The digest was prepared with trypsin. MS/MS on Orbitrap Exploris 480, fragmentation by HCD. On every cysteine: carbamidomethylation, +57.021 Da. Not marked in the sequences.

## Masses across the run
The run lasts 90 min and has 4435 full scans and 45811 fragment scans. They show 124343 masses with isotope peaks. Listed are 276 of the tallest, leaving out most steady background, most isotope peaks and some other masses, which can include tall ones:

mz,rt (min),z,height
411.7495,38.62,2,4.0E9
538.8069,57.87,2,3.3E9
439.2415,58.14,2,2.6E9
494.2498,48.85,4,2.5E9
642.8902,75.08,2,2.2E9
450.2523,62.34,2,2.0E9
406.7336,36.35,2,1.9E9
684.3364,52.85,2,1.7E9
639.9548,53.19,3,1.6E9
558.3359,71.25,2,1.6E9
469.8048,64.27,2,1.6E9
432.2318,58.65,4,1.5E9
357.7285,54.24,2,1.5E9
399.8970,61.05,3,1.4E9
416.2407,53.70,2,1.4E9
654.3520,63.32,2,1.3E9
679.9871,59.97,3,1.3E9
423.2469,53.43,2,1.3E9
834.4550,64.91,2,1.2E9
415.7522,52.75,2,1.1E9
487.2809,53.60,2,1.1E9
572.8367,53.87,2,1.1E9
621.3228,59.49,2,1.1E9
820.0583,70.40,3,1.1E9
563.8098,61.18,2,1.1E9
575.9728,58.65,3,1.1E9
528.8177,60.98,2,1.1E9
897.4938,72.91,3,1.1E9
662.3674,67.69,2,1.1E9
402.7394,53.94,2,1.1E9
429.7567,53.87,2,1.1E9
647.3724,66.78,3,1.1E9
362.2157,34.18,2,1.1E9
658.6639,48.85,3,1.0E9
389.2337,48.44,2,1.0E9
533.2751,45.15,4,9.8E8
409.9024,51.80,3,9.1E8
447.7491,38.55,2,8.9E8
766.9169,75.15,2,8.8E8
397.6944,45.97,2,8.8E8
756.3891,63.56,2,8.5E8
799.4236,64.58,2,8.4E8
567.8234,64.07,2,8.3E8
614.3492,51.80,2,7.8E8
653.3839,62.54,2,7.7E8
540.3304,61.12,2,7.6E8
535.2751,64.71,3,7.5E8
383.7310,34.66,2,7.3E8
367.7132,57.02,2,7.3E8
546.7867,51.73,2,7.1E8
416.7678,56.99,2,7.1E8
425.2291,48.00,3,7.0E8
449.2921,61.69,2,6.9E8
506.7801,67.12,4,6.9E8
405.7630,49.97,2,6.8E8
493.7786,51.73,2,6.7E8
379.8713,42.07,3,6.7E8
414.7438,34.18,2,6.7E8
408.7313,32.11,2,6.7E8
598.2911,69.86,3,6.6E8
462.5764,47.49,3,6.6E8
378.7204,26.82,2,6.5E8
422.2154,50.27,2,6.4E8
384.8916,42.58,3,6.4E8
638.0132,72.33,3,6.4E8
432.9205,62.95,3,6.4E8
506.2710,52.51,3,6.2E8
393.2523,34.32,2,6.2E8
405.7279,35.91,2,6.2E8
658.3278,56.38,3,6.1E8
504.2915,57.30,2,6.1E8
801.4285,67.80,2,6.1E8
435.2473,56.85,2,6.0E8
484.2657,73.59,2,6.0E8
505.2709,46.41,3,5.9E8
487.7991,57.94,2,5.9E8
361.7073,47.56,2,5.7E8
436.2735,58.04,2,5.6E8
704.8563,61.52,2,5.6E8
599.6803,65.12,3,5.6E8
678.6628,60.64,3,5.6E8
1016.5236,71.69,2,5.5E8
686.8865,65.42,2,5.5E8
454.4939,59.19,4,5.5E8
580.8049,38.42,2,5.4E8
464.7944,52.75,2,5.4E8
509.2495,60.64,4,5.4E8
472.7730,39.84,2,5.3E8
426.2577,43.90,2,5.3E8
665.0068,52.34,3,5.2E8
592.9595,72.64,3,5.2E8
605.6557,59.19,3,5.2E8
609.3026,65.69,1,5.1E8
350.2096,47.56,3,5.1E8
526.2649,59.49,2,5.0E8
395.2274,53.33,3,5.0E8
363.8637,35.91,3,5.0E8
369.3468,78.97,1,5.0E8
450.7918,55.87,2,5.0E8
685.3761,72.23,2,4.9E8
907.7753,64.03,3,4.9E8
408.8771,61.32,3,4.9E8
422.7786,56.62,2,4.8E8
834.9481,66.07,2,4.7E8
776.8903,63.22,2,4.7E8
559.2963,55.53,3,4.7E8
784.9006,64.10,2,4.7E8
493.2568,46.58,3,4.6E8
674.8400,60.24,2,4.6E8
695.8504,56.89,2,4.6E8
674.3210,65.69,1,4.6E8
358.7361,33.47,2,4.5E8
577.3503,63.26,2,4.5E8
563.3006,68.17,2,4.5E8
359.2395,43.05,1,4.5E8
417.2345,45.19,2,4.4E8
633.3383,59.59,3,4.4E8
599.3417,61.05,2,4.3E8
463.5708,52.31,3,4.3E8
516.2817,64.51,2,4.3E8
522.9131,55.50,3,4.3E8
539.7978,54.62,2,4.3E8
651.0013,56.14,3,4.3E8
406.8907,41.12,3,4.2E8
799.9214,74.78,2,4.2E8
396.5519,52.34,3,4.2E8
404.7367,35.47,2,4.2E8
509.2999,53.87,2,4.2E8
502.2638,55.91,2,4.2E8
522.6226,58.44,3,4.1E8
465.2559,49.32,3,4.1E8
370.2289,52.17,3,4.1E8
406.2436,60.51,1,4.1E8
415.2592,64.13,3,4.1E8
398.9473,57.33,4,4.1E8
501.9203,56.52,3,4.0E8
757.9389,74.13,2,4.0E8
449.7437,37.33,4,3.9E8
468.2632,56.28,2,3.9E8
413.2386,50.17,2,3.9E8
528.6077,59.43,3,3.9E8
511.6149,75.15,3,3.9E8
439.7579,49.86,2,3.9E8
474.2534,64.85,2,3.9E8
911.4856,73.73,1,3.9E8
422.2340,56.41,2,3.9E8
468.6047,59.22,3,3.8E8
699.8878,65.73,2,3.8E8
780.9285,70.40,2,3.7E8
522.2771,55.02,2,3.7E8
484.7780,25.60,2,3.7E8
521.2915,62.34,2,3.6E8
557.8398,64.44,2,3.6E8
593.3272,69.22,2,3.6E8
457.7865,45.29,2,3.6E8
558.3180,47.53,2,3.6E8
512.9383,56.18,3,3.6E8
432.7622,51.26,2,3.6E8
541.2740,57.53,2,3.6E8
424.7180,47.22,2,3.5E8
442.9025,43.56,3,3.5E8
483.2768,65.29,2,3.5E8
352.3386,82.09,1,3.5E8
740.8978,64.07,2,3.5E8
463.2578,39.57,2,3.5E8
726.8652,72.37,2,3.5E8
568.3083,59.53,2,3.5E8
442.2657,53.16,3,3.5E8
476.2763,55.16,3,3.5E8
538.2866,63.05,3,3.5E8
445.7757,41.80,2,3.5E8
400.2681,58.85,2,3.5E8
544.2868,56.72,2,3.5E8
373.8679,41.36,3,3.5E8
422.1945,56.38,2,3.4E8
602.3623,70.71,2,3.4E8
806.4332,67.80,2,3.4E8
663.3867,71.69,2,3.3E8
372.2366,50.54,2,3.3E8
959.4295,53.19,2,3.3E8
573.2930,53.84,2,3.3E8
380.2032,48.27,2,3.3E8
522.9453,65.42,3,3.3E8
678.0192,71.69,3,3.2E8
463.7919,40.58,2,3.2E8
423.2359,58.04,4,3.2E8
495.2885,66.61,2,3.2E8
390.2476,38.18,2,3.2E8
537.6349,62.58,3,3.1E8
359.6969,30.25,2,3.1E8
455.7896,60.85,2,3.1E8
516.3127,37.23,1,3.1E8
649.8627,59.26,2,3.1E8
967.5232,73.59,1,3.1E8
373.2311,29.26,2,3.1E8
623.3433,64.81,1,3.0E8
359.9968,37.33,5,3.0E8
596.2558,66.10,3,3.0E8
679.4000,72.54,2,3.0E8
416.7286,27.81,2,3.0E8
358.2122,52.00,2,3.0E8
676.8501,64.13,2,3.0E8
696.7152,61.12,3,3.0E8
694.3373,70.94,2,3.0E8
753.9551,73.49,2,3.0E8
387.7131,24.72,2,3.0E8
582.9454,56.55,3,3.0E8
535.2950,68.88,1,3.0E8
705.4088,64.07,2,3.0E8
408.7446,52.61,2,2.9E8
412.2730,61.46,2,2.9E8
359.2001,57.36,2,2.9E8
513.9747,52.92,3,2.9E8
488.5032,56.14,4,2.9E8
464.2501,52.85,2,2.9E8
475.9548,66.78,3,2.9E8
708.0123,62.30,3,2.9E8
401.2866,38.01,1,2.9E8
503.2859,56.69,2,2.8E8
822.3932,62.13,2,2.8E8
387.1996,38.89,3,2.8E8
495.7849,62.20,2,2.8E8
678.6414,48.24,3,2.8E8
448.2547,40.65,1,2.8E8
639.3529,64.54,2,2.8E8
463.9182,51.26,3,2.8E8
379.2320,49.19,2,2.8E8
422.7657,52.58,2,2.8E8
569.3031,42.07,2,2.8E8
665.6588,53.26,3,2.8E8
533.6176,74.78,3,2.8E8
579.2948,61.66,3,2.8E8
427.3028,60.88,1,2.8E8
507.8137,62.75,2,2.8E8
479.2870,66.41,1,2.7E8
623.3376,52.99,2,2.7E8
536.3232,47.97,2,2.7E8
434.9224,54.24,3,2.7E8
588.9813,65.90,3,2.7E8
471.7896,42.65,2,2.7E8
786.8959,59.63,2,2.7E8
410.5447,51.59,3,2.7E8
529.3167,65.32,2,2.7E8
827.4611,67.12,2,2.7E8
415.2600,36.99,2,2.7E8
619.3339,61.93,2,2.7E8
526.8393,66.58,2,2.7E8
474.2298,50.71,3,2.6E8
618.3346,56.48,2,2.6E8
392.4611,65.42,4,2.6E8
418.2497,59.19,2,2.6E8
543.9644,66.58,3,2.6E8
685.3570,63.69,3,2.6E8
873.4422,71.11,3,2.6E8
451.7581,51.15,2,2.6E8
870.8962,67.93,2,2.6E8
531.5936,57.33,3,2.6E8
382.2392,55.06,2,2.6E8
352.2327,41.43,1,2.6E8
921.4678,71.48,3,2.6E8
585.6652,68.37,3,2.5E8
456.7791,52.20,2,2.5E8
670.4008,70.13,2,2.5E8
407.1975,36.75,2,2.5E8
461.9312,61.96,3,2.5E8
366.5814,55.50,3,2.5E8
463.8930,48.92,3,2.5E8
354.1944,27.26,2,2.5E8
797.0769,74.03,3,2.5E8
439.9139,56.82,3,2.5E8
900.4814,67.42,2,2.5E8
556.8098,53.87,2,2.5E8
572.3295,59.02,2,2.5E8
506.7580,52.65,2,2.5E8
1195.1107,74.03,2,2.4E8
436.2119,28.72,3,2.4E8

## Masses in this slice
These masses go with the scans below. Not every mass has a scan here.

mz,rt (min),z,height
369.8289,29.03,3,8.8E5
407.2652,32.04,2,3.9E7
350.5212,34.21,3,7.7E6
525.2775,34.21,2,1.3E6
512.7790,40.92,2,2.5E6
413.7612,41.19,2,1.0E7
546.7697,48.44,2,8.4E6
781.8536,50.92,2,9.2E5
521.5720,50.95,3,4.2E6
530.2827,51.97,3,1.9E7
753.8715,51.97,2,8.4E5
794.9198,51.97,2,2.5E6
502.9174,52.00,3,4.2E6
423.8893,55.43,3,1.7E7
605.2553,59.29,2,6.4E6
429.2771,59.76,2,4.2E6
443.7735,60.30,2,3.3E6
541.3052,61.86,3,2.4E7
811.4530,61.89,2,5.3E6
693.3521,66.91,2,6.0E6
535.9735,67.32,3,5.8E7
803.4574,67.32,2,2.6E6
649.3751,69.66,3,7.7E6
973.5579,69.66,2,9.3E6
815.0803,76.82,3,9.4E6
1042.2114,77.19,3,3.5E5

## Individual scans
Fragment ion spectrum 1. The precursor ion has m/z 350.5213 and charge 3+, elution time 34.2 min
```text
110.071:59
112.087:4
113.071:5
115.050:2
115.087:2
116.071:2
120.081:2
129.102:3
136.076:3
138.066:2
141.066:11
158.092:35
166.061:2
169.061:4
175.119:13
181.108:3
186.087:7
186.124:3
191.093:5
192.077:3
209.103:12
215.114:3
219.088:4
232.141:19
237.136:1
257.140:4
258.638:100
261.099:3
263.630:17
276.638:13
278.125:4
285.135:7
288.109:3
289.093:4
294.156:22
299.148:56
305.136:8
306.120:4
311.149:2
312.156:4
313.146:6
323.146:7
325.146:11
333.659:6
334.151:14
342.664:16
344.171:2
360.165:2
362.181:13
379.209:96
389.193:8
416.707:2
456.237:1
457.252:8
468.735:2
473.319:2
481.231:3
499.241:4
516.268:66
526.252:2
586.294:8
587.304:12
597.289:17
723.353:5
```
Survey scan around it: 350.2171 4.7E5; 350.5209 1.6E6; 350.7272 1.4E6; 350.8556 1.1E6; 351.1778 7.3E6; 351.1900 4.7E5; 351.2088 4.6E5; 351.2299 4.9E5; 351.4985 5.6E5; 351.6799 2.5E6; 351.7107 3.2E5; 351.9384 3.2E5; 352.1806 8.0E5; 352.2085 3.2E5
Top hit: LNVHEGPQR, moderate, 70%
Fragment annotation:
Imm-H: 110.071
Imm-R-NH3: 112.087
y1-NH3: 158.092
y1: 175.119
y5-NH3(2+): 285.135
y6(2+): 362.181
y4: 457.252
y8(2+): 468.735
y5: 586.294
y6: 723.353

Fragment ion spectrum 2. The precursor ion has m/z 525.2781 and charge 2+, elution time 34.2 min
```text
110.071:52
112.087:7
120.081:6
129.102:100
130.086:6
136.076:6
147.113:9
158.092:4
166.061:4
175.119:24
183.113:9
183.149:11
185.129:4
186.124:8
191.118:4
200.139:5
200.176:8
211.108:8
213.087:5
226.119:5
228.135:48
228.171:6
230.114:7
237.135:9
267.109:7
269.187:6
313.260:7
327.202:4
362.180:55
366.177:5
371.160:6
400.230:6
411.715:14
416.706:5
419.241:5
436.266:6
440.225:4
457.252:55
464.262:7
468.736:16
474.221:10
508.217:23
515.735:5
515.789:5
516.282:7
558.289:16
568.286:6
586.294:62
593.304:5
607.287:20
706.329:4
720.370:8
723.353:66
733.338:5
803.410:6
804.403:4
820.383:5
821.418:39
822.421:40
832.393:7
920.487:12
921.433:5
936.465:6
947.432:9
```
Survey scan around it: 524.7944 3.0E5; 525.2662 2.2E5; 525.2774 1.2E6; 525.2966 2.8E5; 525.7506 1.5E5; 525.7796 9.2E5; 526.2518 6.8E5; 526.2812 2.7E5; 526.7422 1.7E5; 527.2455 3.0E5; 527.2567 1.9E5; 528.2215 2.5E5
Top hit: LNVHEGPQR, very high, 99%
Fragment annotation:
Imm-H: 110.071
Imm-R-NH3: 112.087
y1-NH3: 158.092
y1: 175.119
a2: 200.139
b2-NH3: 211.108
internal PQ: 226.119
b2: 228.135
internal VH: 237.135
internal HE: 267.109
b3: 327.202
y6(2+): 362.180
internal VHE: 366.177
y3: 400.230
y7(2+): 411.715
a4: 436.266
y4-NH3: 440.225
y4: 457.252
b4: 464.262
y8(2+): 468.736
y5-H2O: 568.286
y5: 586.294
b5: 593.304
y6-NH3: 706.329
y6: 723.353
y7: 822.421
y8: 936.465

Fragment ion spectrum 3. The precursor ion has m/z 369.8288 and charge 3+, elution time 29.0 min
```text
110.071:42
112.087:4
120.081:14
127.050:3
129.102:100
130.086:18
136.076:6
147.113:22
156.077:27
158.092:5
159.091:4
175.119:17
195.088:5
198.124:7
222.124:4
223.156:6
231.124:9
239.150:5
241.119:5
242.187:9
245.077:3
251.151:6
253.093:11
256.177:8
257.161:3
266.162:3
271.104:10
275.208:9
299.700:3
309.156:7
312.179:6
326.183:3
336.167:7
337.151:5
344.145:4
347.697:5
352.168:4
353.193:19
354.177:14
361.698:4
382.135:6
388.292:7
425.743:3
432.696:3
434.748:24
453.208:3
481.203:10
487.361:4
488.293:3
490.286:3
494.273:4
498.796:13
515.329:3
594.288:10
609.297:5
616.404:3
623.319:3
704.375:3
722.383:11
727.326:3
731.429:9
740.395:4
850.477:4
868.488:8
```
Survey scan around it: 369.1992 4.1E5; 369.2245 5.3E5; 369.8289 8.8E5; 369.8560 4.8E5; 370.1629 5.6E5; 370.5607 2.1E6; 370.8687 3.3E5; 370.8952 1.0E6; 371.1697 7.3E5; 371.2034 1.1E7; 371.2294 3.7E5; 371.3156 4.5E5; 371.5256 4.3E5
Top hit: GDAHGGDWHR, low, 55%
Fragment annotation:
Imm-H: 110.071
Imm-R-NH3: 112.087
y1-NH3: 158.092
Imm-W: 159.091
y1: 175.119
y3-NH3(2+): 241.119
y2: 312.179
y7(2+): 432.696
y6: 727.326

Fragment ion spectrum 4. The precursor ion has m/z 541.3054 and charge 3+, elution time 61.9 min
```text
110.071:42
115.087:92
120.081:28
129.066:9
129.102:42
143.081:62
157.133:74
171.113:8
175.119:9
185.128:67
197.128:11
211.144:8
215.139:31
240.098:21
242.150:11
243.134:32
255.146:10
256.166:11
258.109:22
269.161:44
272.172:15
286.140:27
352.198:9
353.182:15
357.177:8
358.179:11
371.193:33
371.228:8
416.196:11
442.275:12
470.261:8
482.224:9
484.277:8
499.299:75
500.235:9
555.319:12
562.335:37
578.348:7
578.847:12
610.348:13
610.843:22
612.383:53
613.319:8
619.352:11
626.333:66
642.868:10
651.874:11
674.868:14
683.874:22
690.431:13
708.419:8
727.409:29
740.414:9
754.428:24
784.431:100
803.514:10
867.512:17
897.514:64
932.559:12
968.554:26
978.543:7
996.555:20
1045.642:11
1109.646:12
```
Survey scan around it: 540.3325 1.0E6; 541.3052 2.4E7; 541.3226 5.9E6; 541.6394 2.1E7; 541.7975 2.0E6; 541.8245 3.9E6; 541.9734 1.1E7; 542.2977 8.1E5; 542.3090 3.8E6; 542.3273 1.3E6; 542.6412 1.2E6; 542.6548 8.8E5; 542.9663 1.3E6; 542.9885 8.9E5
Top hit: AALEQLELKPIM(+15.99)HL, very high, 99%
Fragment annotation:
Imm-H: 110.071
a2: 115.087
b2: 143.081
b3: 256.166
y2: 269.161
y3-CH4SO: 352.198
internal LEQ-H2O: 353.182
internal PIM(+15.99): 358.179
internal LEQ: 371.193
internal ELK: 371.228
y3: 416.196
internal LEQL: 484.277
internal EQLE: 500.235
y9(2+): 555.319
y5-CH4SO: 562.335
y10-H2O(2+): 610.348
y10-NH3(2+): 610.843
y10(2+): 619.352
y5: 626.333
y11-CH4SO(2+): 651.874
y11-H2O(2+): 674.868
y11(2+): 683.874
y6-CH4SO: 690.431
y12-CH4SO(2+): 708.419
y12(2+): 740.414
y6: 754.428
y7-CH4SO: 803.514
y7: 867.512
y8-CH4SO: 932.559
y9-CH4SO: 1045.642
y9: 1109.646

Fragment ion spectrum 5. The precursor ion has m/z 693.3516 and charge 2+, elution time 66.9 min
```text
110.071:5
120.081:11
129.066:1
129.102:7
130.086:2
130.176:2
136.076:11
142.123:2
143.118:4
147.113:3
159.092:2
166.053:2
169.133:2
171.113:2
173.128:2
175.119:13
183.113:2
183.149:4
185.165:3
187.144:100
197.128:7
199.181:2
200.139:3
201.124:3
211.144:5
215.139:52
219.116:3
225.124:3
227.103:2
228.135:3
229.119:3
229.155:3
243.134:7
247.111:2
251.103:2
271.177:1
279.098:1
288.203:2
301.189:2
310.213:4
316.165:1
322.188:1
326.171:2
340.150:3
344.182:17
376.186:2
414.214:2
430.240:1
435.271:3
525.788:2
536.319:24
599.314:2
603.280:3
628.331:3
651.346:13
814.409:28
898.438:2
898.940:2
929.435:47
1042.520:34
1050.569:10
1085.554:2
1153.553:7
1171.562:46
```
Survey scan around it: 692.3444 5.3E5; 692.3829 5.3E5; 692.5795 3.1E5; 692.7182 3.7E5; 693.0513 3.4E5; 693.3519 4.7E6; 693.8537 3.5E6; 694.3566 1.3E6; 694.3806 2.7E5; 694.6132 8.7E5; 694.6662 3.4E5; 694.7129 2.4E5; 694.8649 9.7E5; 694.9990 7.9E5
Top hit: TLEIDYDTFIR, very high, 99%
Fragment annotation:
Imm-F: 120.081
Imm-Y: 136.076
y1: 175.119
a2: 187.144
b2-H2O: 197.128
internal ID-CO: 201.124
b2: 215.139
internal LE-H2O: 225.124
internal ID: 229.119
internal LE: 243.134
internal DY-CO: 251.103
y2-NH3: 271.177
internal DY: 279.098
y2: 288.203
b3: 344.182
y3: 435.271
y4: 536.319
y5: 651.346
y6: 814.409
y7: 929.435
y8: 1042.520
y9-H2O: 1153.553
y9: 1171.562

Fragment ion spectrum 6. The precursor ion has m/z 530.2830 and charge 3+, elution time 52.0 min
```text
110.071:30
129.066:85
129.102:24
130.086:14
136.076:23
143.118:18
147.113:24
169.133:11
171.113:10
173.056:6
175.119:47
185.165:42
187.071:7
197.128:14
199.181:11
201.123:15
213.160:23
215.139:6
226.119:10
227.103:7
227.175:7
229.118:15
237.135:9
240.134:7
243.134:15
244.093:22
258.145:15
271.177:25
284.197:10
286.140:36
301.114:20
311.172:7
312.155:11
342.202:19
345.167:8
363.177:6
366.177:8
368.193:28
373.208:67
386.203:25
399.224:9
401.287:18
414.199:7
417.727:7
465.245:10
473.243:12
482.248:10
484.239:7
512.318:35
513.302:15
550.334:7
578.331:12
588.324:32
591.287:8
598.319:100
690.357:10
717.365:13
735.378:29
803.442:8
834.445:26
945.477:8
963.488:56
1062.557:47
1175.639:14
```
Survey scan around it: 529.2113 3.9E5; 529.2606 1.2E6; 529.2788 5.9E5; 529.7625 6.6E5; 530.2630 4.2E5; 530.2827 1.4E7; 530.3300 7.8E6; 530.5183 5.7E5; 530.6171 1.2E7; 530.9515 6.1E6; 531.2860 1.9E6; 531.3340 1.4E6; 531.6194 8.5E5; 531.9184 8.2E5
Top hit: GADGIIVEVHPQPEK, very high, 99%
Fragment annotation:
Imm-H: 110.071
b2: 129.066
y1-H2O: 129.102
y1-NH3: 130.086
internal GI-CO: 143.118
y1: 147.113
internal GI: 171.113
internal DG: 173.056
internal IV-CO: 185.165
internal AD: 187.071
internal II-CO: 199.181
internal VE-CO: 201.123
internal IV: 213.160
internal PQ: 226.119
internal PE: 227.103
internal II: 227.175
internal VE: 229.118
internal VH: 237.135
b3: 244.093
y2-H2O: 258.145
internal GII: 284.197
internal DGI: 286.140
b4: 301.114
internal IVE: 342.202
internal HPQ: 363.177
internal EVH: 366.177
y6(2+): 368.193
y3: 373.208
a5: 386.203
internal DGII: 399.224
b5: 414.199
y7(2+): 417.727
internal VEVH: 465.245
y8-H2O(2+): 473.243
y8(2+): 482.248
y4-NH3: 484.239
y10(2+): 588.324
y5: 598.319
y6-H2O: 717.365
y6: 735.378
y7: 834.445
y8-H2O: 945.477
y8: 963.488
y9: 1062.557
y10: 1175.639

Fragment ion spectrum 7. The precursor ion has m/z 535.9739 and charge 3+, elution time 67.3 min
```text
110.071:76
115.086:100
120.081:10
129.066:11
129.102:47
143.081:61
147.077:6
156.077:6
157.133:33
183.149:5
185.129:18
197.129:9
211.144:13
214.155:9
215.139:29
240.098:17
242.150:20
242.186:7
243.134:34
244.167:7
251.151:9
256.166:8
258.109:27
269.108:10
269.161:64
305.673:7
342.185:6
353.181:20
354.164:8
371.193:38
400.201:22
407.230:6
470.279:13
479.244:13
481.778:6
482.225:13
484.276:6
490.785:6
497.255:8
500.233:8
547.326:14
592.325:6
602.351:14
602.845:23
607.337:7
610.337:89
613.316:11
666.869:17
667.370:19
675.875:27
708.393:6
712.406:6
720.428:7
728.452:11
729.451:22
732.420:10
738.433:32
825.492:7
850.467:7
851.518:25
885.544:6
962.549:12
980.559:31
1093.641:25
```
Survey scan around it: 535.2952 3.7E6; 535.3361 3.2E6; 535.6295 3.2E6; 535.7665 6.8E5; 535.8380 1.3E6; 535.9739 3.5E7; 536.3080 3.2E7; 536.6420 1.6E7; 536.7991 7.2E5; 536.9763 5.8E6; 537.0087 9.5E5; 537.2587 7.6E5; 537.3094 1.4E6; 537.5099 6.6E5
Relative to scan 4, this peptide measures about 15.99 Da lighter. Shared peaks include scan 4's b2, b3 and y2. Shifted by that mass, divided by the ion's charge: that scan's y3 to 400.201, y5 to 610.337, y6 to 738.433, y7 to 851.518, y11(2+) to 675.875.
Top hit: AALEQLELKPIMHL, very high, 99%
Fragment annotation:
Imm-H: 110.071
a2: 115.086
b2: 143.081
internal AL-CO: 157.133
internal PI-CO: 183.149
internal AL: 185.129
internal PI: 211.144
internal QL-CO: 214.155
internal LE-CO: 215.139
internal EQ-H2O: 240.098
internal QL: 242.150
internal LK: 242.186
internal LE: 243.134
y2-H2O: 251.151
b3: 256.166
internal EQ: 258.109
internal MH: 269.108
y2: 269.161
y5(2+): 305.673
internal PIM: 342.185
internal LEQ-H2O: 353.181
internal LEQ: 371.193
y3: 400.201
internal KPIM: 470.279
internal PIMH: 479.244
y8-H2O(2+): 481.778
internal LEQL: 484.276
y8(2+): 490.785
internal EQLE: 500.233
y10-H2O(2+): 602.351
y10-NH3(2+): 602.845
y5: 610.337
y11-H2O(2+): 666.869
y11-NH3(2+): 667.370
y11(2+): 675.875
y12(2+): 732.420
y6: 738.433
b8-H2O: 850.467
y7: 851.518
y8-H2O: 962.549
y8: 980.559

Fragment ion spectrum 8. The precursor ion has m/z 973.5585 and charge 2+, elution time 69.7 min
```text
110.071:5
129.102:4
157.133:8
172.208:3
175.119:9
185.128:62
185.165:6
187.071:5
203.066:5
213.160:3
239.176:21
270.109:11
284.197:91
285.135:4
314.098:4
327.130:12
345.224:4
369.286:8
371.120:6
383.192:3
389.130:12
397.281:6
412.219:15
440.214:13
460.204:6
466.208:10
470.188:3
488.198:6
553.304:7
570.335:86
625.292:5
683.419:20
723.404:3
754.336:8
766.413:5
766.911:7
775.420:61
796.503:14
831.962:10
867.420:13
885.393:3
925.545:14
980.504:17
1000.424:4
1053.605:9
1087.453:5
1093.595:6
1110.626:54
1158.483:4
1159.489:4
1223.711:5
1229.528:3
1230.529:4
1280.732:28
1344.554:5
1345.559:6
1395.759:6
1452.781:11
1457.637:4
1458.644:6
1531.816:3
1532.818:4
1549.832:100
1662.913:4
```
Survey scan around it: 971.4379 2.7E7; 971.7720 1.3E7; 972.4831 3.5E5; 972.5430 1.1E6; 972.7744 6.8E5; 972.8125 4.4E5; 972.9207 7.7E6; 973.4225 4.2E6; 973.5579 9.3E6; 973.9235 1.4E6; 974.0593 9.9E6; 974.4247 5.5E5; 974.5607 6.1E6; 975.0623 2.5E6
Top hit: IAVLPGDGIGQEIIPQAVR, very high, 99%
Fragment annotation:
a2: 157.133
y1: 175.119
b2: 185.128
internal VL-CO: 185.165
internal VL: 213.160
internal PGD: 270.109
b3: 284.197
internal PGDG: 327.130
y3: 345.224
a4: 369.286
internal LPGD: 383.192
b4: 397.281
internal PGDGI: 440.214
y5-NH3: 553.304
y5: 570.335
y6: 683.419
b8: 723.404
y15-H2O(2+): 766.413
y15-NH3(2+): 766.911
y15(2+): 775.420
y7: 796.503
y16(2+): 831.962
y8: 925.545
y9: 1053.605
y10-NH3: 1093.595
y10: 1110.626
y11: 1223.711
y12: 1280.732
y13: 1395.759
y14: 1452.781
y15-H2O: 1531.816
y15-NH3: 1532.818
y15: 1549.832
y16: 1662.913

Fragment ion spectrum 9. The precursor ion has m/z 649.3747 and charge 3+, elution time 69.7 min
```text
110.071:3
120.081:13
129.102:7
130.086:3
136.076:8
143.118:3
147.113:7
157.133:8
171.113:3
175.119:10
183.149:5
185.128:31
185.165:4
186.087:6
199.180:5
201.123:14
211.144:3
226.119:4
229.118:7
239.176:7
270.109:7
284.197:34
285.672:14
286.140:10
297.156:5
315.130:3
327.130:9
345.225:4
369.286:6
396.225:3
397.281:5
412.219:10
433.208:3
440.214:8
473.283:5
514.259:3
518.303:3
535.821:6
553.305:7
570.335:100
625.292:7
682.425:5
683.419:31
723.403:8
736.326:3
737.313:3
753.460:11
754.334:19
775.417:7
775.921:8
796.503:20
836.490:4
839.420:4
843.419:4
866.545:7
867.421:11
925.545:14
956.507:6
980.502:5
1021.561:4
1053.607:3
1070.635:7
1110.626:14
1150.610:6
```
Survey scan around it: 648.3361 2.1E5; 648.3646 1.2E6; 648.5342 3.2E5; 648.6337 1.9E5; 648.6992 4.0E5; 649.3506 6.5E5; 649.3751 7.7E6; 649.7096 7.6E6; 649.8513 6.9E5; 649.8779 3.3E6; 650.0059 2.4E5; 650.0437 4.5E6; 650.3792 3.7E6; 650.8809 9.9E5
Same neutral mass as scan 8, in a different charge state and at about the same time. The peaks in common include that scan's y3, y5, y6, y7, y8, y9, y10 and y15(2+).
Top hit: IAVLPGDGIGQEIIPQAVR, very high, 99%
Fragment annotation:
internal AV-CO: 143.118
a2: 157.133
internal AV: 171.113
y1: 175.119
internal LP-CO: 183.149
b2: 185.128
internal GQ: 186.087
internal LP: 211.144
internal PQ: 226.119
internal PGD: 270.109
b3: 284.197
y5(2+): 285.672
internal DGI: 286.140
internal PQA: 297.156
internal GQE: 315.130
internal PGDG: 327.130
y3: 345.225
a4: 369.286
internal PQAV: 396.225
b4: 397.281
internal PGDGI: 440.214
y4: 473.283
y9-H2O(2+): 518.303
y5-NH3: 553.305
y5: 570.335
y6: 683.419
b8: 723.403
y15(2+): 775.417
y15(2+) iso1: 775.921
y7: 796.503
b9: 836.490
y8: 925.545
b11: 1021.561
y9: 1053.607
y10: 1110.626
b12: 1150.610

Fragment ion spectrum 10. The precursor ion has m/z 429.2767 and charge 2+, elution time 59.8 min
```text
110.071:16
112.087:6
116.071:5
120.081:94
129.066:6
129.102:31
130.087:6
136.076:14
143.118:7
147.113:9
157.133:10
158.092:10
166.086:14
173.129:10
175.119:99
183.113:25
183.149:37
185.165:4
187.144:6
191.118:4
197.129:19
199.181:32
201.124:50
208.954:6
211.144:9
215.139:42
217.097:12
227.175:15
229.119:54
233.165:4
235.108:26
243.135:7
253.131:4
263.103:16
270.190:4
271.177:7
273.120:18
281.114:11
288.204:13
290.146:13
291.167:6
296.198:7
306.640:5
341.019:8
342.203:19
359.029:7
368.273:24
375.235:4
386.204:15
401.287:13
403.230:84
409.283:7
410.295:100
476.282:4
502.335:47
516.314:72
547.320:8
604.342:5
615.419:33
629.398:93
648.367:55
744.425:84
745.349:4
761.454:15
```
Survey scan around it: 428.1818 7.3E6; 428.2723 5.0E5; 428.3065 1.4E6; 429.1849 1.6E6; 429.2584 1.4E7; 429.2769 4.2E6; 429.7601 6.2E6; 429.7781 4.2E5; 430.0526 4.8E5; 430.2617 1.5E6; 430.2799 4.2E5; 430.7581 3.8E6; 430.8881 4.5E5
Top hit: EIITILR, high, 85%
Fragment annotation:
Imm-R-NH3: 112.087
y1-NH3: 158.092
y1: 175.119
a2: 215.139
b2: 243.135
y2-H2O: 270.190
y2-NH3: 271.177
y2: 288.204
y3: 401.287
y4: 502.335
y5: 615.419

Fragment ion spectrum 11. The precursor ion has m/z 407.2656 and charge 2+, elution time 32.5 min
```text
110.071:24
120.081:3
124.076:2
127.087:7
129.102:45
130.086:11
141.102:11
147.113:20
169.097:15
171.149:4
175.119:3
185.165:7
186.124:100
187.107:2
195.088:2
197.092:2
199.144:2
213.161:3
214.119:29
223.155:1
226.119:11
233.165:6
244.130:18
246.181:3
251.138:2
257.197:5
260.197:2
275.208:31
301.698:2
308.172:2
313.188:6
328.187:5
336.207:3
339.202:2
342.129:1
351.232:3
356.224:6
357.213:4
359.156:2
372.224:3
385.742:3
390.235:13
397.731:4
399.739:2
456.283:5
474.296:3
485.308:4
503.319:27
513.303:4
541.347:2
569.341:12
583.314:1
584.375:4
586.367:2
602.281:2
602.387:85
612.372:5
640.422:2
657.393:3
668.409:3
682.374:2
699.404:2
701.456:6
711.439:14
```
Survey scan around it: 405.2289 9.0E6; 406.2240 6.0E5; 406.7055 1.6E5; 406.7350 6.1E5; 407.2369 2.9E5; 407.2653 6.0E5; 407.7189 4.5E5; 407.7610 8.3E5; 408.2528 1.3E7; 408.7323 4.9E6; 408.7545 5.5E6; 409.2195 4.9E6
Top hit: unassigned

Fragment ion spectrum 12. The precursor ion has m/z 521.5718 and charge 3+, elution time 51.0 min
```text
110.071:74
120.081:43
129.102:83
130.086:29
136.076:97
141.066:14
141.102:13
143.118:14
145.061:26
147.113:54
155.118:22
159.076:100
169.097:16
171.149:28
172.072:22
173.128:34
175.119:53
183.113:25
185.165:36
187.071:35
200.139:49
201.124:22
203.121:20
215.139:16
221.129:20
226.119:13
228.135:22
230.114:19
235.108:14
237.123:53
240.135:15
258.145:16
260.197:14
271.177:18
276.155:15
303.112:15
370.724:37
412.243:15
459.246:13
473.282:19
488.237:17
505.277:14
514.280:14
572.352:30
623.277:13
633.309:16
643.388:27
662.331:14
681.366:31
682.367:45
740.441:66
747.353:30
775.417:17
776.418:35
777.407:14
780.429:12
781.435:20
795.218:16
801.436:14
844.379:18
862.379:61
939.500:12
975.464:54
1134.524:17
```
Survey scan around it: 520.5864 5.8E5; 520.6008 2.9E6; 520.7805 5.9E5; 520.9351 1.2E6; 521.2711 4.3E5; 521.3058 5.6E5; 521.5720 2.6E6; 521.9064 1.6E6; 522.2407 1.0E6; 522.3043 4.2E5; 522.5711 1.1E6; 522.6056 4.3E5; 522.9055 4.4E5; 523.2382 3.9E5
Top hit: DAGNMVIDNSSHFR, very high, 99%
Fragment annotation:
Imm-H: 110.071
Imm-F: 120.081
a2: 159.076
y1: 175.119
b2: 187.071
internal GNM: 303.112
y3: 459.246
y8(2+): 488.237
y5: 633.309
y6: 747.353
y7: 862.379
y8: 975.464

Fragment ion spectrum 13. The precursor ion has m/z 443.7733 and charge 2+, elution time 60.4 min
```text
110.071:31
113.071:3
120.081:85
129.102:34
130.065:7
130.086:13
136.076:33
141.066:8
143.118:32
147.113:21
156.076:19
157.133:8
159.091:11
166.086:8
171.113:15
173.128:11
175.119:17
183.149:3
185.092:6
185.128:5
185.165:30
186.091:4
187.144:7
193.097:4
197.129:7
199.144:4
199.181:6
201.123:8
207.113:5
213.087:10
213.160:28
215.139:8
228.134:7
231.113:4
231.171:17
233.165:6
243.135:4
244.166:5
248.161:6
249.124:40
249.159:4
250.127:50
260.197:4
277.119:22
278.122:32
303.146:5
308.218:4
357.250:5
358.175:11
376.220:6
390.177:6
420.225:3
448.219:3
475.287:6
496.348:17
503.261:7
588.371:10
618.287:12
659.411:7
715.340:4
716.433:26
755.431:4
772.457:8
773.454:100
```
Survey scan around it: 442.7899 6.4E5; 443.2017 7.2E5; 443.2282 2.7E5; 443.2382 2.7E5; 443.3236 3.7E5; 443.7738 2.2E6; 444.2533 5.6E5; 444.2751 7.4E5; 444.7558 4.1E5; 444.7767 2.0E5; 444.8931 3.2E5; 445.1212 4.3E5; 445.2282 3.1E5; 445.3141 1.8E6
Top hit: IGQLVQTK, very high, 98%
Fragment annotation:
y1-H2O: 129.102
y1-NH3: 130.086
a2: 143.118
y1: 147.113
b2: 171.113
y2: 248.161
y3: 376.220
y4: 475.287
y5: 588.371
y6: 716.433
y7: 773.454

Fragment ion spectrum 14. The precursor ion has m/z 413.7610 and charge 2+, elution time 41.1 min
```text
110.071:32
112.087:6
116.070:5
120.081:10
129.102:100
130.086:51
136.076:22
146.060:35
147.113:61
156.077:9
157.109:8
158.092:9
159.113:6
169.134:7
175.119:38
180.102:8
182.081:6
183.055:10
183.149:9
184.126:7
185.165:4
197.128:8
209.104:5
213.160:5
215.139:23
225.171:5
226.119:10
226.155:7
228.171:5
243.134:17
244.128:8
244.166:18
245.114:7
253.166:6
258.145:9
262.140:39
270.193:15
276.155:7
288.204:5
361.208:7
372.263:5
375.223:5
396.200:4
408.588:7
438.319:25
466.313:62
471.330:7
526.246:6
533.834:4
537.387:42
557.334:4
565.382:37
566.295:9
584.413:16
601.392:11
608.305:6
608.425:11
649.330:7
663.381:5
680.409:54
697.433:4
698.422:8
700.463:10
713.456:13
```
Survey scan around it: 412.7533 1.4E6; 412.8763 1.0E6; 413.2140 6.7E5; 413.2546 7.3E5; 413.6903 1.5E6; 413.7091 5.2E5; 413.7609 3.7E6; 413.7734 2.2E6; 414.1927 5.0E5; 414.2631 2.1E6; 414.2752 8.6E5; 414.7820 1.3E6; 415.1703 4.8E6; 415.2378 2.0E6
Top hit: RLPVVDK, high, 90%
Fragment annotation:
Imm-R-NH3: 112.087
y1-H2O: 129.102
y1-NH3: 130.086
y1: 147.113
y2-H2O: 244.128
y2-NH3: 245.114
b2-NH3: 253.166
y2: 262.140
b2: 270.193
y3: 361.208
a4: 438.319
b4: 466.313
a5: 537.387
y5: 557.334
b5: 565.382
b6-NH3: 663.381
b6: 680.409

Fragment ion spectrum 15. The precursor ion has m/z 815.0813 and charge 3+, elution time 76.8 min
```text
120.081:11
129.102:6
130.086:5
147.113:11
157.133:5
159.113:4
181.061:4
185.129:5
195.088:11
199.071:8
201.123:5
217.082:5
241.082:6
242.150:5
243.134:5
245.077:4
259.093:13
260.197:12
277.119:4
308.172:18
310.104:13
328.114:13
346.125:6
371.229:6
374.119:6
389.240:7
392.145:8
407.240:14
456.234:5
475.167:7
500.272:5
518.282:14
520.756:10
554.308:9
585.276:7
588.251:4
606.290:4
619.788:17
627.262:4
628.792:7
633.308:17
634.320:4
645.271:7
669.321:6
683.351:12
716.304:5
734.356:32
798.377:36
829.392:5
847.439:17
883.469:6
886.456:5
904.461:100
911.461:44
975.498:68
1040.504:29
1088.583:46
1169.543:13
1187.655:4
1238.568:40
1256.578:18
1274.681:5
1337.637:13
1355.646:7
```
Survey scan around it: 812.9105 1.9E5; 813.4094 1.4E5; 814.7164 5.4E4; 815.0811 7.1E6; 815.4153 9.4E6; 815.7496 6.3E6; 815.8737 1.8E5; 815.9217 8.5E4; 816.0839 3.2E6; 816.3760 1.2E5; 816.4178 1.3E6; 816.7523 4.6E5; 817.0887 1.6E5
Top hit: GHLVFEDIEESVLAGLTDEELK, very high, 99%
Fragment annotation:
Imm-F: 120.081
y1-H2O: 129.102
y1-NH3: 130.086
y1: 147.113
internal LA-CO: 157.133
internal LA: 185.129
b2: 195.088
internal ES-H2O: 199.071
internal ES: 217.082
internal EE-H2O: 241.082
internal LAG: 242.150
internal IE: 243.134
internal ED: 245.077
internal EE: 259.093
y2: 260.197
internal FE: 277.119
b3: 308.172
internal EES-H2O: 328.114
internal EES: 346.125
y3-H2O: 371.229
internal DEE: 374.119
y3: 389.240
internal FED: 392.145
b4: 407.240
b8(2+): 456.234
internal TDEE: 475.167
y4-H2O: 500.272
y4: 518.282
b9(2+): 520.756
b5: 554.308
b10(2+): 585.276
b11-H2O(2+): 619.788
b11(2+): 628.792
y5: 633.308
b12-H2O(2+): 669.321
b6: 683.351
y6: 734.356
b7: 798.377
y7: 847.439
a8: 883.469
y8-H2O: 886.456
y8: 904.461
b8: 911.461
y9: 975.498
b9: 1040.504
y10: 1088.583
b10: 1169.543
y11: 1187.655
b11-H2O: 1238.568
b11: 1256.578
y12: 1274.681
b12-H2O: 1337.637
b12: 1355.646

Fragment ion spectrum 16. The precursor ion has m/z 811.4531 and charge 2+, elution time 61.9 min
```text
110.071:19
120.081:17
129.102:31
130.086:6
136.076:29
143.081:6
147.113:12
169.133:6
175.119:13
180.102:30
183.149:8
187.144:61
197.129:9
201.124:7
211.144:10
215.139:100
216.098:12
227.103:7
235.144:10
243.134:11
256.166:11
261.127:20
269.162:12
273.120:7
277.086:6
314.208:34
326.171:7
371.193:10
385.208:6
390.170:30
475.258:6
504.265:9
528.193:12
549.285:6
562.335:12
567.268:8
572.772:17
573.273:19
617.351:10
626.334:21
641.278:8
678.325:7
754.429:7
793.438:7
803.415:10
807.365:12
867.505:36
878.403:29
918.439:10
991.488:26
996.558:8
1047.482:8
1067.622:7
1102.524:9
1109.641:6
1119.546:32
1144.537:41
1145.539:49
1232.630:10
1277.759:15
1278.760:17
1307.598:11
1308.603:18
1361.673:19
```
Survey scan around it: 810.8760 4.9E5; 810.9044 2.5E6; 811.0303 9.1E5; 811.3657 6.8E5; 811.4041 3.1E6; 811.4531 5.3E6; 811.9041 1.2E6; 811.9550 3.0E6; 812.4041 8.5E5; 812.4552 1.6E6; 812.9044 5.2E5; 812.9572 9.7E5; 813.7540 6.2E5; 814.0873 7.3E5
Same neutral mass as scan 4, at another charge and at about the same time. Shared peaks include scan 4's b2, b3, y2, y5, y6, y7 and y9.
Top hit: AALEQLELKPIM(+15.99)HL, high, 90%
Fragment annotation:
Imm-H: 110.071
b2: 143.081
b3: 256.166
y2: 269.162
b4: 385.208
y5-CH4SO: 562.335
y5: 626.334
y6: 754.429
y7: 867.505
y9: 1109.641

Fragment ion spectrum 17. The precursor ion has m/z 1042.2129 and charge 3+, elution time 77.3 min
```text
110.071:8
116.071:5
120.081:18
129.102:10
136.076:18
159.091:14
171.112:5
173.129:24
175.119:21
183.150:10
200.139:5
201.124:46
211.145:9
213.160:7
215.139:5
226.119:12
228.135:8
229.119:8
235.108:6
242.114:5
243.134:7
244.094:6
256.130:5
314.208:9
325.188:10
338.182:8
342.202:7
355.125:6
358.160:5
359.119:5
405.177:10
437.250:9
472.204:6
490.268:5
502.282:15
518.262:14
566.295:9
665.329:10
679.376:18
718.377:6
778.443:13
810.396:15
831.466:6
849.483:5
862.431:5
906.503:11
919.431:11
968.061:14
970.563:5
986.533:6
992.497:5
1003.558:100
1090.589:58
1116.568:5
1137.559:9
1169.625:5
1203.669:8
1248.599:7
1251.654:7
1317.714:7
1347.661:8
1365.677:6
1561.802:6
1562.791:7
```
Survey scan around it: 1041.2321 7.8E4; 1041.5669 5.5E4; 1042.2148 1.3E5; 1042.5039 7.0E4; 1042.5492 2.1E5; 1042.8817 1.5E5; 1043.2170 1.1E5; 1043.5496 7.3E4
Top hit: TVLPGSYIFGSSAGILDENLSPGAVLEVYR, very high, 99%
Fragment annotation:
Imm-F: 120.081
Imm-Y: 136.076
internal GI: 171.112
a2: 173.129
y1: 175.119
internal LP-CO: 183.150
internal NL-CO: 200.139
b2: 201.124
internal LP: 211.145
internal VL: 213.160
internal LE-CO: 215.139
internal PGA: 226.119
internal NL: 228.135
internal LD: 229.119
internal PGS: 242.114
internal LE: 243.134
internal EN: 244.094
b3: 314.208
internal PGAV: 325.188
y2: 338.182
internal ILD: 342.202
internal LDE: 358.160
internal DEN: 359.119
internal PGSY: 405.177
y3: 437.250
internal LDEN: 472.204
y9(2+): 502.282
internal PGSYI: 518.262
y4: 566.295
internal PGSYIF: 665.329
y5: 679.376
b7: 718.377
y6: 778.443
b8: 831.466
y7: 849.483
y8: 906.503
y9-NH3: 986.533
y9: 1003.558
y10: 1090.589
y11: 1203.669
y12: 1317.714
y14: 1561.802

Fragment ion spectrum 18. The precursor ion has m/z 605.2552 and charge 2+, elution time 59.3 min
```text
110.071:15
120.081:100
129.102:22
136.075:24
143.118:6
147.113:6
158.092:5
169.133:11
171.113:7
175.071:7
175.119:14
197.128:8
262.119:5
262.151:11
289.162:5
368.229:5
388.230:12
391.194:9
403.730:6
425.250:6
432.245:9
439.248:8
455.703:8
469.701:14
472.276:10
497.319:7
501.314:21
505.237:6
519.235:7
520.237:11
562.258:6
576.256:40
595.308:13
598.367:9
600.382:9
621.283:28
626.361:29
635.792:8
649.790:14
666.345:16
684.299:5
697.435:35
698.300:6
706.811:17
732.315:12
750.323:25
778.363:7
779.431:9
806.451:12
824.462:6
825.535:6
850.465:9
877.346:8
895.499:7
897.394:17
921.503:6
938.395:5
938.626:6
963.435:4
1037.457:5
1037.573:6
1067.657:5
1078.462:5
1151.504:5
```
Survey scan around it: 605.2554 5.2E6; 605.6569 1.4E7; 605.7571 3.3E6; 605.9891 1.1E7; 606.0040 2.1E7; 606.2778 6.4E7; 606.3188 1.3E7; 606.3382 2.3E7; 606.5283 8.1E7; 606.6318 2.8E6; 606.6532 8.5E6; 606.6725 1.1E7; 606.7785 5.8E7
Top hit: MDEMNDLWR, high, 90%
Fragment annotation:
y1-NH3: 158.092
y1: 175.119
y7: 963.435
y8: 1078.462
Probable second peptide in the scan: RIINEPTAAALAYGLDK (3+, m/z 606.00): y1 147.113, y4 432.245, b4 497.319, y5 595.308, b5 626.361, y6 666.345, y7 779.431, b7 824.462, y8 850.465, b8 895.499, y9 921.503, b10 1037.573

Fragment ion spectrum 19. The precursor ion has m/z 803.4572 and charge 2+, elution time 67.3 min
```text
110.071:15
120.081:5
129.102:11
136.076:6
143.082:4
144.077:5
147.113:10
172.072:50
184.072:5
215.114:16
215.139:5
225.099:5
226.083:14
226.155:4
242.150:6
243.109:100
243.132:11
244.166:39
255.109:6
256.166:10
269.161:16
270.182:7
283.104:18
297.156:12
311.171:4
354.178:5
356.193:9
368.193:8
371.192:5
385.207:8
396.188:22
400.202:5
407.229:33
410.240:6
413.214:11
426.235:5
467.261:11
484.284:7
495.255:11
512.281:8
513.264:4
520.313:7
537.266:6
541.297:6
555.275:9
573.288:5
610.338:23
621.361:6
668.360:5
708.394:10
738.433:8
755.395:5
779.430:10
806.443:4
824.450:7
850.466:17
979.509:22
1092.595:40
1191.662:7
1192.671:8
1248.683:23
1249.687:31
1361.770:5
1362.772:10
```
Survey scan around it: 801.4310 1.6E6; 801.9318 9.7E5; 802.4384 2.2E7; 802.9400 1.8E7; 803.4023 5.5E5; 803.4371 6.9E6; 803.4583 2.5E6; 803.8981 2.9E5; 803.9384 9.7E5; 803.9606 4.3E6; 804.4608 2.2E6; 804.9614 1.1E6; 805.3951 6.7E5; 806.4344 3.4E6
Same neutral mass as scan 7, in a different charge state and at about the same time. The peaks in common include scan 7's b2, b3, y2, y3, y5 and y6.
Top hit: AALEQLELKPIMHL, very high, 99%
Fragment annotation:
Imm-H: 110.071
b2: 143.082
b3: 256.166
y2: 269.161
b4: 385.207
y3: 400.202
b5-H2O: 495.255
b5: 513.264
y5: 610.338
y6: 738.433
b7: 755.395
b8-H2O: 850.466

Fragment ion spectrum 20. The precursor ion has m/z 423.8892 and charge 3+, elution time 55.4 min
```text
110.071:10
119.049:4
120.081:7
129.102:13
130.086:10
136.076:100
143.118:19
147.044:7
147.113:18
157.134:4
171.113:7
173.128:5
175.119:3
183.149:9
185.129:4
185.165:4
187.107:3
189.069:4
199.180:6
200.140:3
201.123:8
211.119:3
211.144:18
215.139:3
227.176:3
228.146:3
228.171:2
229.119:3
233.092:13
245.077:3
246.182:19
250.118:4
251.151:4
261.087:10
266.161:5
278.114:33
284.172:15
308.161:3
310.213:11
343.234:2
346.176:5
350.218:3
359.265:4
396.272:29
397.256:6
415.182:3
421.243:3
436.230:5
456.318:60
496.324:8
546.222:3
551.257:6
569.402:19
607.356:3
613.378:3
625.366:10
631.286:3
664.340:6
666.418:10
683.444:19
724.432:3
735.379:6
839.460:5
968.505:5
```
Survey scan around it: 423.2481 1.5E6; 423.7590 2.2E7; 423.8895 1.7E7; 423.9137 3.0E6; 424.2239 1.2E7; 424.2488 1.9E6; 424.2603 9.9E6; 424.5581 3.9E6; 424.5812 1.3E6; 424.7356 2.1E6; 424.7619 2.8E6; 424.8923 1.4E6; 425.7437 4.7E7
Top hit: MGLEDVEVIHK, very high, 99%
Fragment annotation:
Imm-H: 110.071
y1-H2O: 129.102
y1-NH3: 130.086
y1: 147.113
b2: 189.069
y2-H2O: 266.161
y2: 284.172
y3: 397.256
y4: 496.324
b5: 546.222
y5-H2O: 607.356
y5: 625.366
y6: 724.432
y7: 839.460
y8: 968.505

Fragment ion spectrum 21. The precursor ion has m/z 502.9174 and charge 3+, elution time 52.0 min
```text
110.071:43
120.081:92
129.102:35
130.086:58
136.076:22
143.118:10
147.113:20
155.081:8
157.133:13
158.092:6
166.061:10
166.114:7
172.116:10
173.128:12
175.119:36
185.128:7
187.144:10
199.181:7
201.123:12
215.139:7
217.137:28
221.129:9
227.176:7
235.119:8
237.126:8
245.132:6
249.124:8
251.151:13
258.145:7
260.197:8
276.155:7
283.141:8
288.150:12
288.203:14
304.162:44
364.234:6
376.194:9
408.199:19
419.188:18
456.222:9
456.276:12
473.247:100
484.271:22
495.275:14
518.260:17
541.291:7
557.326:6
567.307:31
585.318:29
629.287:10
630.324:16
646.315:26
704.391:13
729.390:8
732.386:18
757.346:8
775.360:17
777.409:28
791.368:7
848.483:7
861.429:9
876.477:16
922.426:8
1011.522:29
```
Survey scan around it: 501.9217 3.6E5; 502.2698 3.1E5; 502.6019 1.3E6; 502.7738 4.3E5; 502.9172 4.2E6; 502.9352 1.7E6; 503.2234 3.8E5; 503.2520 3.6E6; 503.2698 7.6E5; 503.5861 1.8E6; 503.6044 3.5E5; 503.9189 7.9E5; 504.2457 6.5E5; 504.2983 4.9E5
Top hit: RMPVTFEQVDER, very high, 99%
Fragment annotation:
Imm-F: 120.081
y1-NH3: 158.092
y1: 175.119
b2: 288.150
y2: 304.162
y3: 419.188
a4: 456.276
b4: 484.271
y4: 518.260
a5: 557.326
b5-H2O: 567.307
b5: 585.318
y5-NH3: 629.287
y5: 646.315
a6: 704.391
b6: 732.386
y6-H2O: 757.346
y6: 775.360
b7: 861.429
y7: 922.426

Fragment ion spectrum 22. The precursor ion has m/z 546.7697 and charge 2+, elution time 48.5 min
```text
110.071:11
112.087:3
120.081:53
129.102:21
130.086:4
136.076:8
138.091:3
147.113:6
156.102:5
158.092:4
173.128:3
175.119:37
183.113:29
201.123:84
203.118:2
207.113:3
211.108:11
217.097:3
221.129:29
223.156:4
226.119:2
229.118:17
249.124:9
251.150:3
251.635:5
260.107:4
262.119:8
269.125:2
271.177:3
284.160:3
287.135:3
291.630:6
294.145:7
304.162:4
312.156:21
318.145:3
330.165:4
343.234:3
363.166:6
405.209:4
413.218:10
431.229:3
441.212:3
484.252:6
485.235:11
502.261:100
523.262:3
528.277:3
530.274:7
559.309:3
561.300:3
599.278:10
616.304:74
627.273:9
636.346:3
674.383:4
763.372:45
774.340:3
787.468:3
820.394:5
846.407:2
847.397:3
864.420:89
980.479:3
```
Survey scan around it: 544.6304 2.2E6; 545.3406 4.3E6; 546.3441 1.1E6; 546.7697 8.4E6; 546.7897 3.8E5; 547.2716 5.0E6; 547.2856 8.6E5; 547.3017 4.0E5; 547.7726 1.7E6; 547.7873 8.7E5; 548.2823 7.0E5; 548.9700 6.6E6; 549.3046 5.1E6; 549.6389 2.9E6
Top hit: EVTFNPTER, very high, 99%
Fragment annotation:
Imm-R-NH3: 112.087
Imm-F: 120.081
y1-NH3: 158.092
y1: 175.119
a2: 201.123
b2-H2O: 211.108
internal TF-CO: 221.129
b2: 229.118
internal TF: 249.124
y4(2+): 251.635
internal FN: 262.119
y2-NH3: 287.135
y2: 304.162
b3-H2O: 312.156
b3: 330.165
internal TFN: 363.166
y3: 405.209
y4-H2O: 484.252
y4-NH3: 485.235
y4: 502.261
y5-NH3: 599.278
y5: 616.304
y6: 763.372
y7-H2O: 846.407
y7-NH3: 847.397
y7: 864.420

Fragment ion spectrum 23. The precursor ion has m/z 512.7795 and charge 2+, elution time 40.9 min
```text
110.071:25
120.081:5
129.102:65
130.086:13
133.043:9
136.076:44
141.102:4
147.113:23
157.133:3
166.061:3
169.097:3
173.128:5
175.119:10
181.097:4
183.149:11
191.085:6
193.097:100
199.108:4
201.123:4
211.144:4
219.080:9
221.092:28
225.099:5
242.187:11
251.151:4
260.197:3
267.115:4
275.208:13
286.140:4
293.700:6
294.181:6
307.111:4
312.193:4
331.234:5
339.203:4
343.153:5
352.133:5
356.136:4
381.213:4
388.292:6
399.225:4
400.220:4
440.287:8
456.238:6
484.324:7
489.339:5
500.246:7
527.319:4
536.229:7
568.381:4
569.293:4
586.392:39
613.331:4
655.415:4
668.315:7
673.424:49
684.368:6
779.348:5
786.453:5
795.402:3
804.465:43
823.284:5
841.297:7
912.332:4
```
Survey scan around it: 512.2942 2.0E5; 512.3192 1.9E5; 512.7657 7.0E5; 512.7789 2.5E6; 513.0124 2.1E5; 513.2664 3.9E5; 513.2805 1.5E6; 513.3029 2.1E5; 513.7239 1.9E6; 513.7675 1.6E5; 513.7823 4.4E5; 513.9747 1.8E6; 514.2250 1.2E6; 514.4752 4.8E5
Top hit: YGINVM(+15.99)AIK, low, 40%
Fragment annotation:
y1-H2O: 129.102
y1-NH3: 130.086
Imm-Y: 136.076
y1: 147.113
a2: 193.097
b2: 221.092
y2-H2O: 242.187
y2: 260.197
y3: 331.234
y7: 804.465

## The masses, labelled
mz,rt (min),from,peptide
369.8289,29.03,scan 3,GDAHGGDWHR (uncertain)
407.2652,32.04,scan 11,unassigned
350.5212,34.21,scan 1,LNVHEGPQR (uncertain)
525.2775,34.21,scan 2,LNVHEGPQR
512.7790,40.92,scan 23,YGINVM(+15.99)AIK (only a guess)
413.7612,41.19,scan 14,RLPVVDK
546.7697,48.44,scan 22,EVTFNPTER
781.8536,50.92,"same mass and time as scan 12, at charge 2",DAGNMVIDNSSHFR
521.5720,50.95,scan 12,DAGNMVIDNSSHFR
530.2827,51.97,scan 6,GADGIIVEVHPQPEK
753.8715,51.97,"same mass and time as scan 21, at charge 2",RMPVTFEQVDER
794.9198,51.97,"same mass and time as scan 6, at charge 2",GADGIIVEVHPQPEK
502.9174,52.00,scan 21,RMPVTFEQVDER
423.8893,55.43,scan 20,MGLEDVEVIHK
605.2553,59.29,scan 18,MDEMNDLWR
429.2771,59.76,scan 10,EIITILR
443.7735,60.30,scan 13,IGQLVQTK
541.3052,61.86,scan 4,AALEQLELKPIM(+15.99)HL
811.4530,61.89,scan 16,AALEQLELKPIM(+15.99)HL
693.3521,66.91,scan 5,TLEIDYDTFIR
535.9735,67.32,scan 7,AALEQLELKPIMHL
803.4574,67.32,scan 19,AALEQLELKPIMHL
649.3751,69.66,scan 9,IAVLPGDGIGQEIIPQAVR
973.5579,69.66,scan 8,IAVLPGDGIGQEIIPQAVR
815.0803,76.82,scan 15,GHLVFEDIEESVLAGLTDEELK
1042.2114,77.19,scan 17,TVLPGSYIFGSSAGILDENLSPGAVLEVYR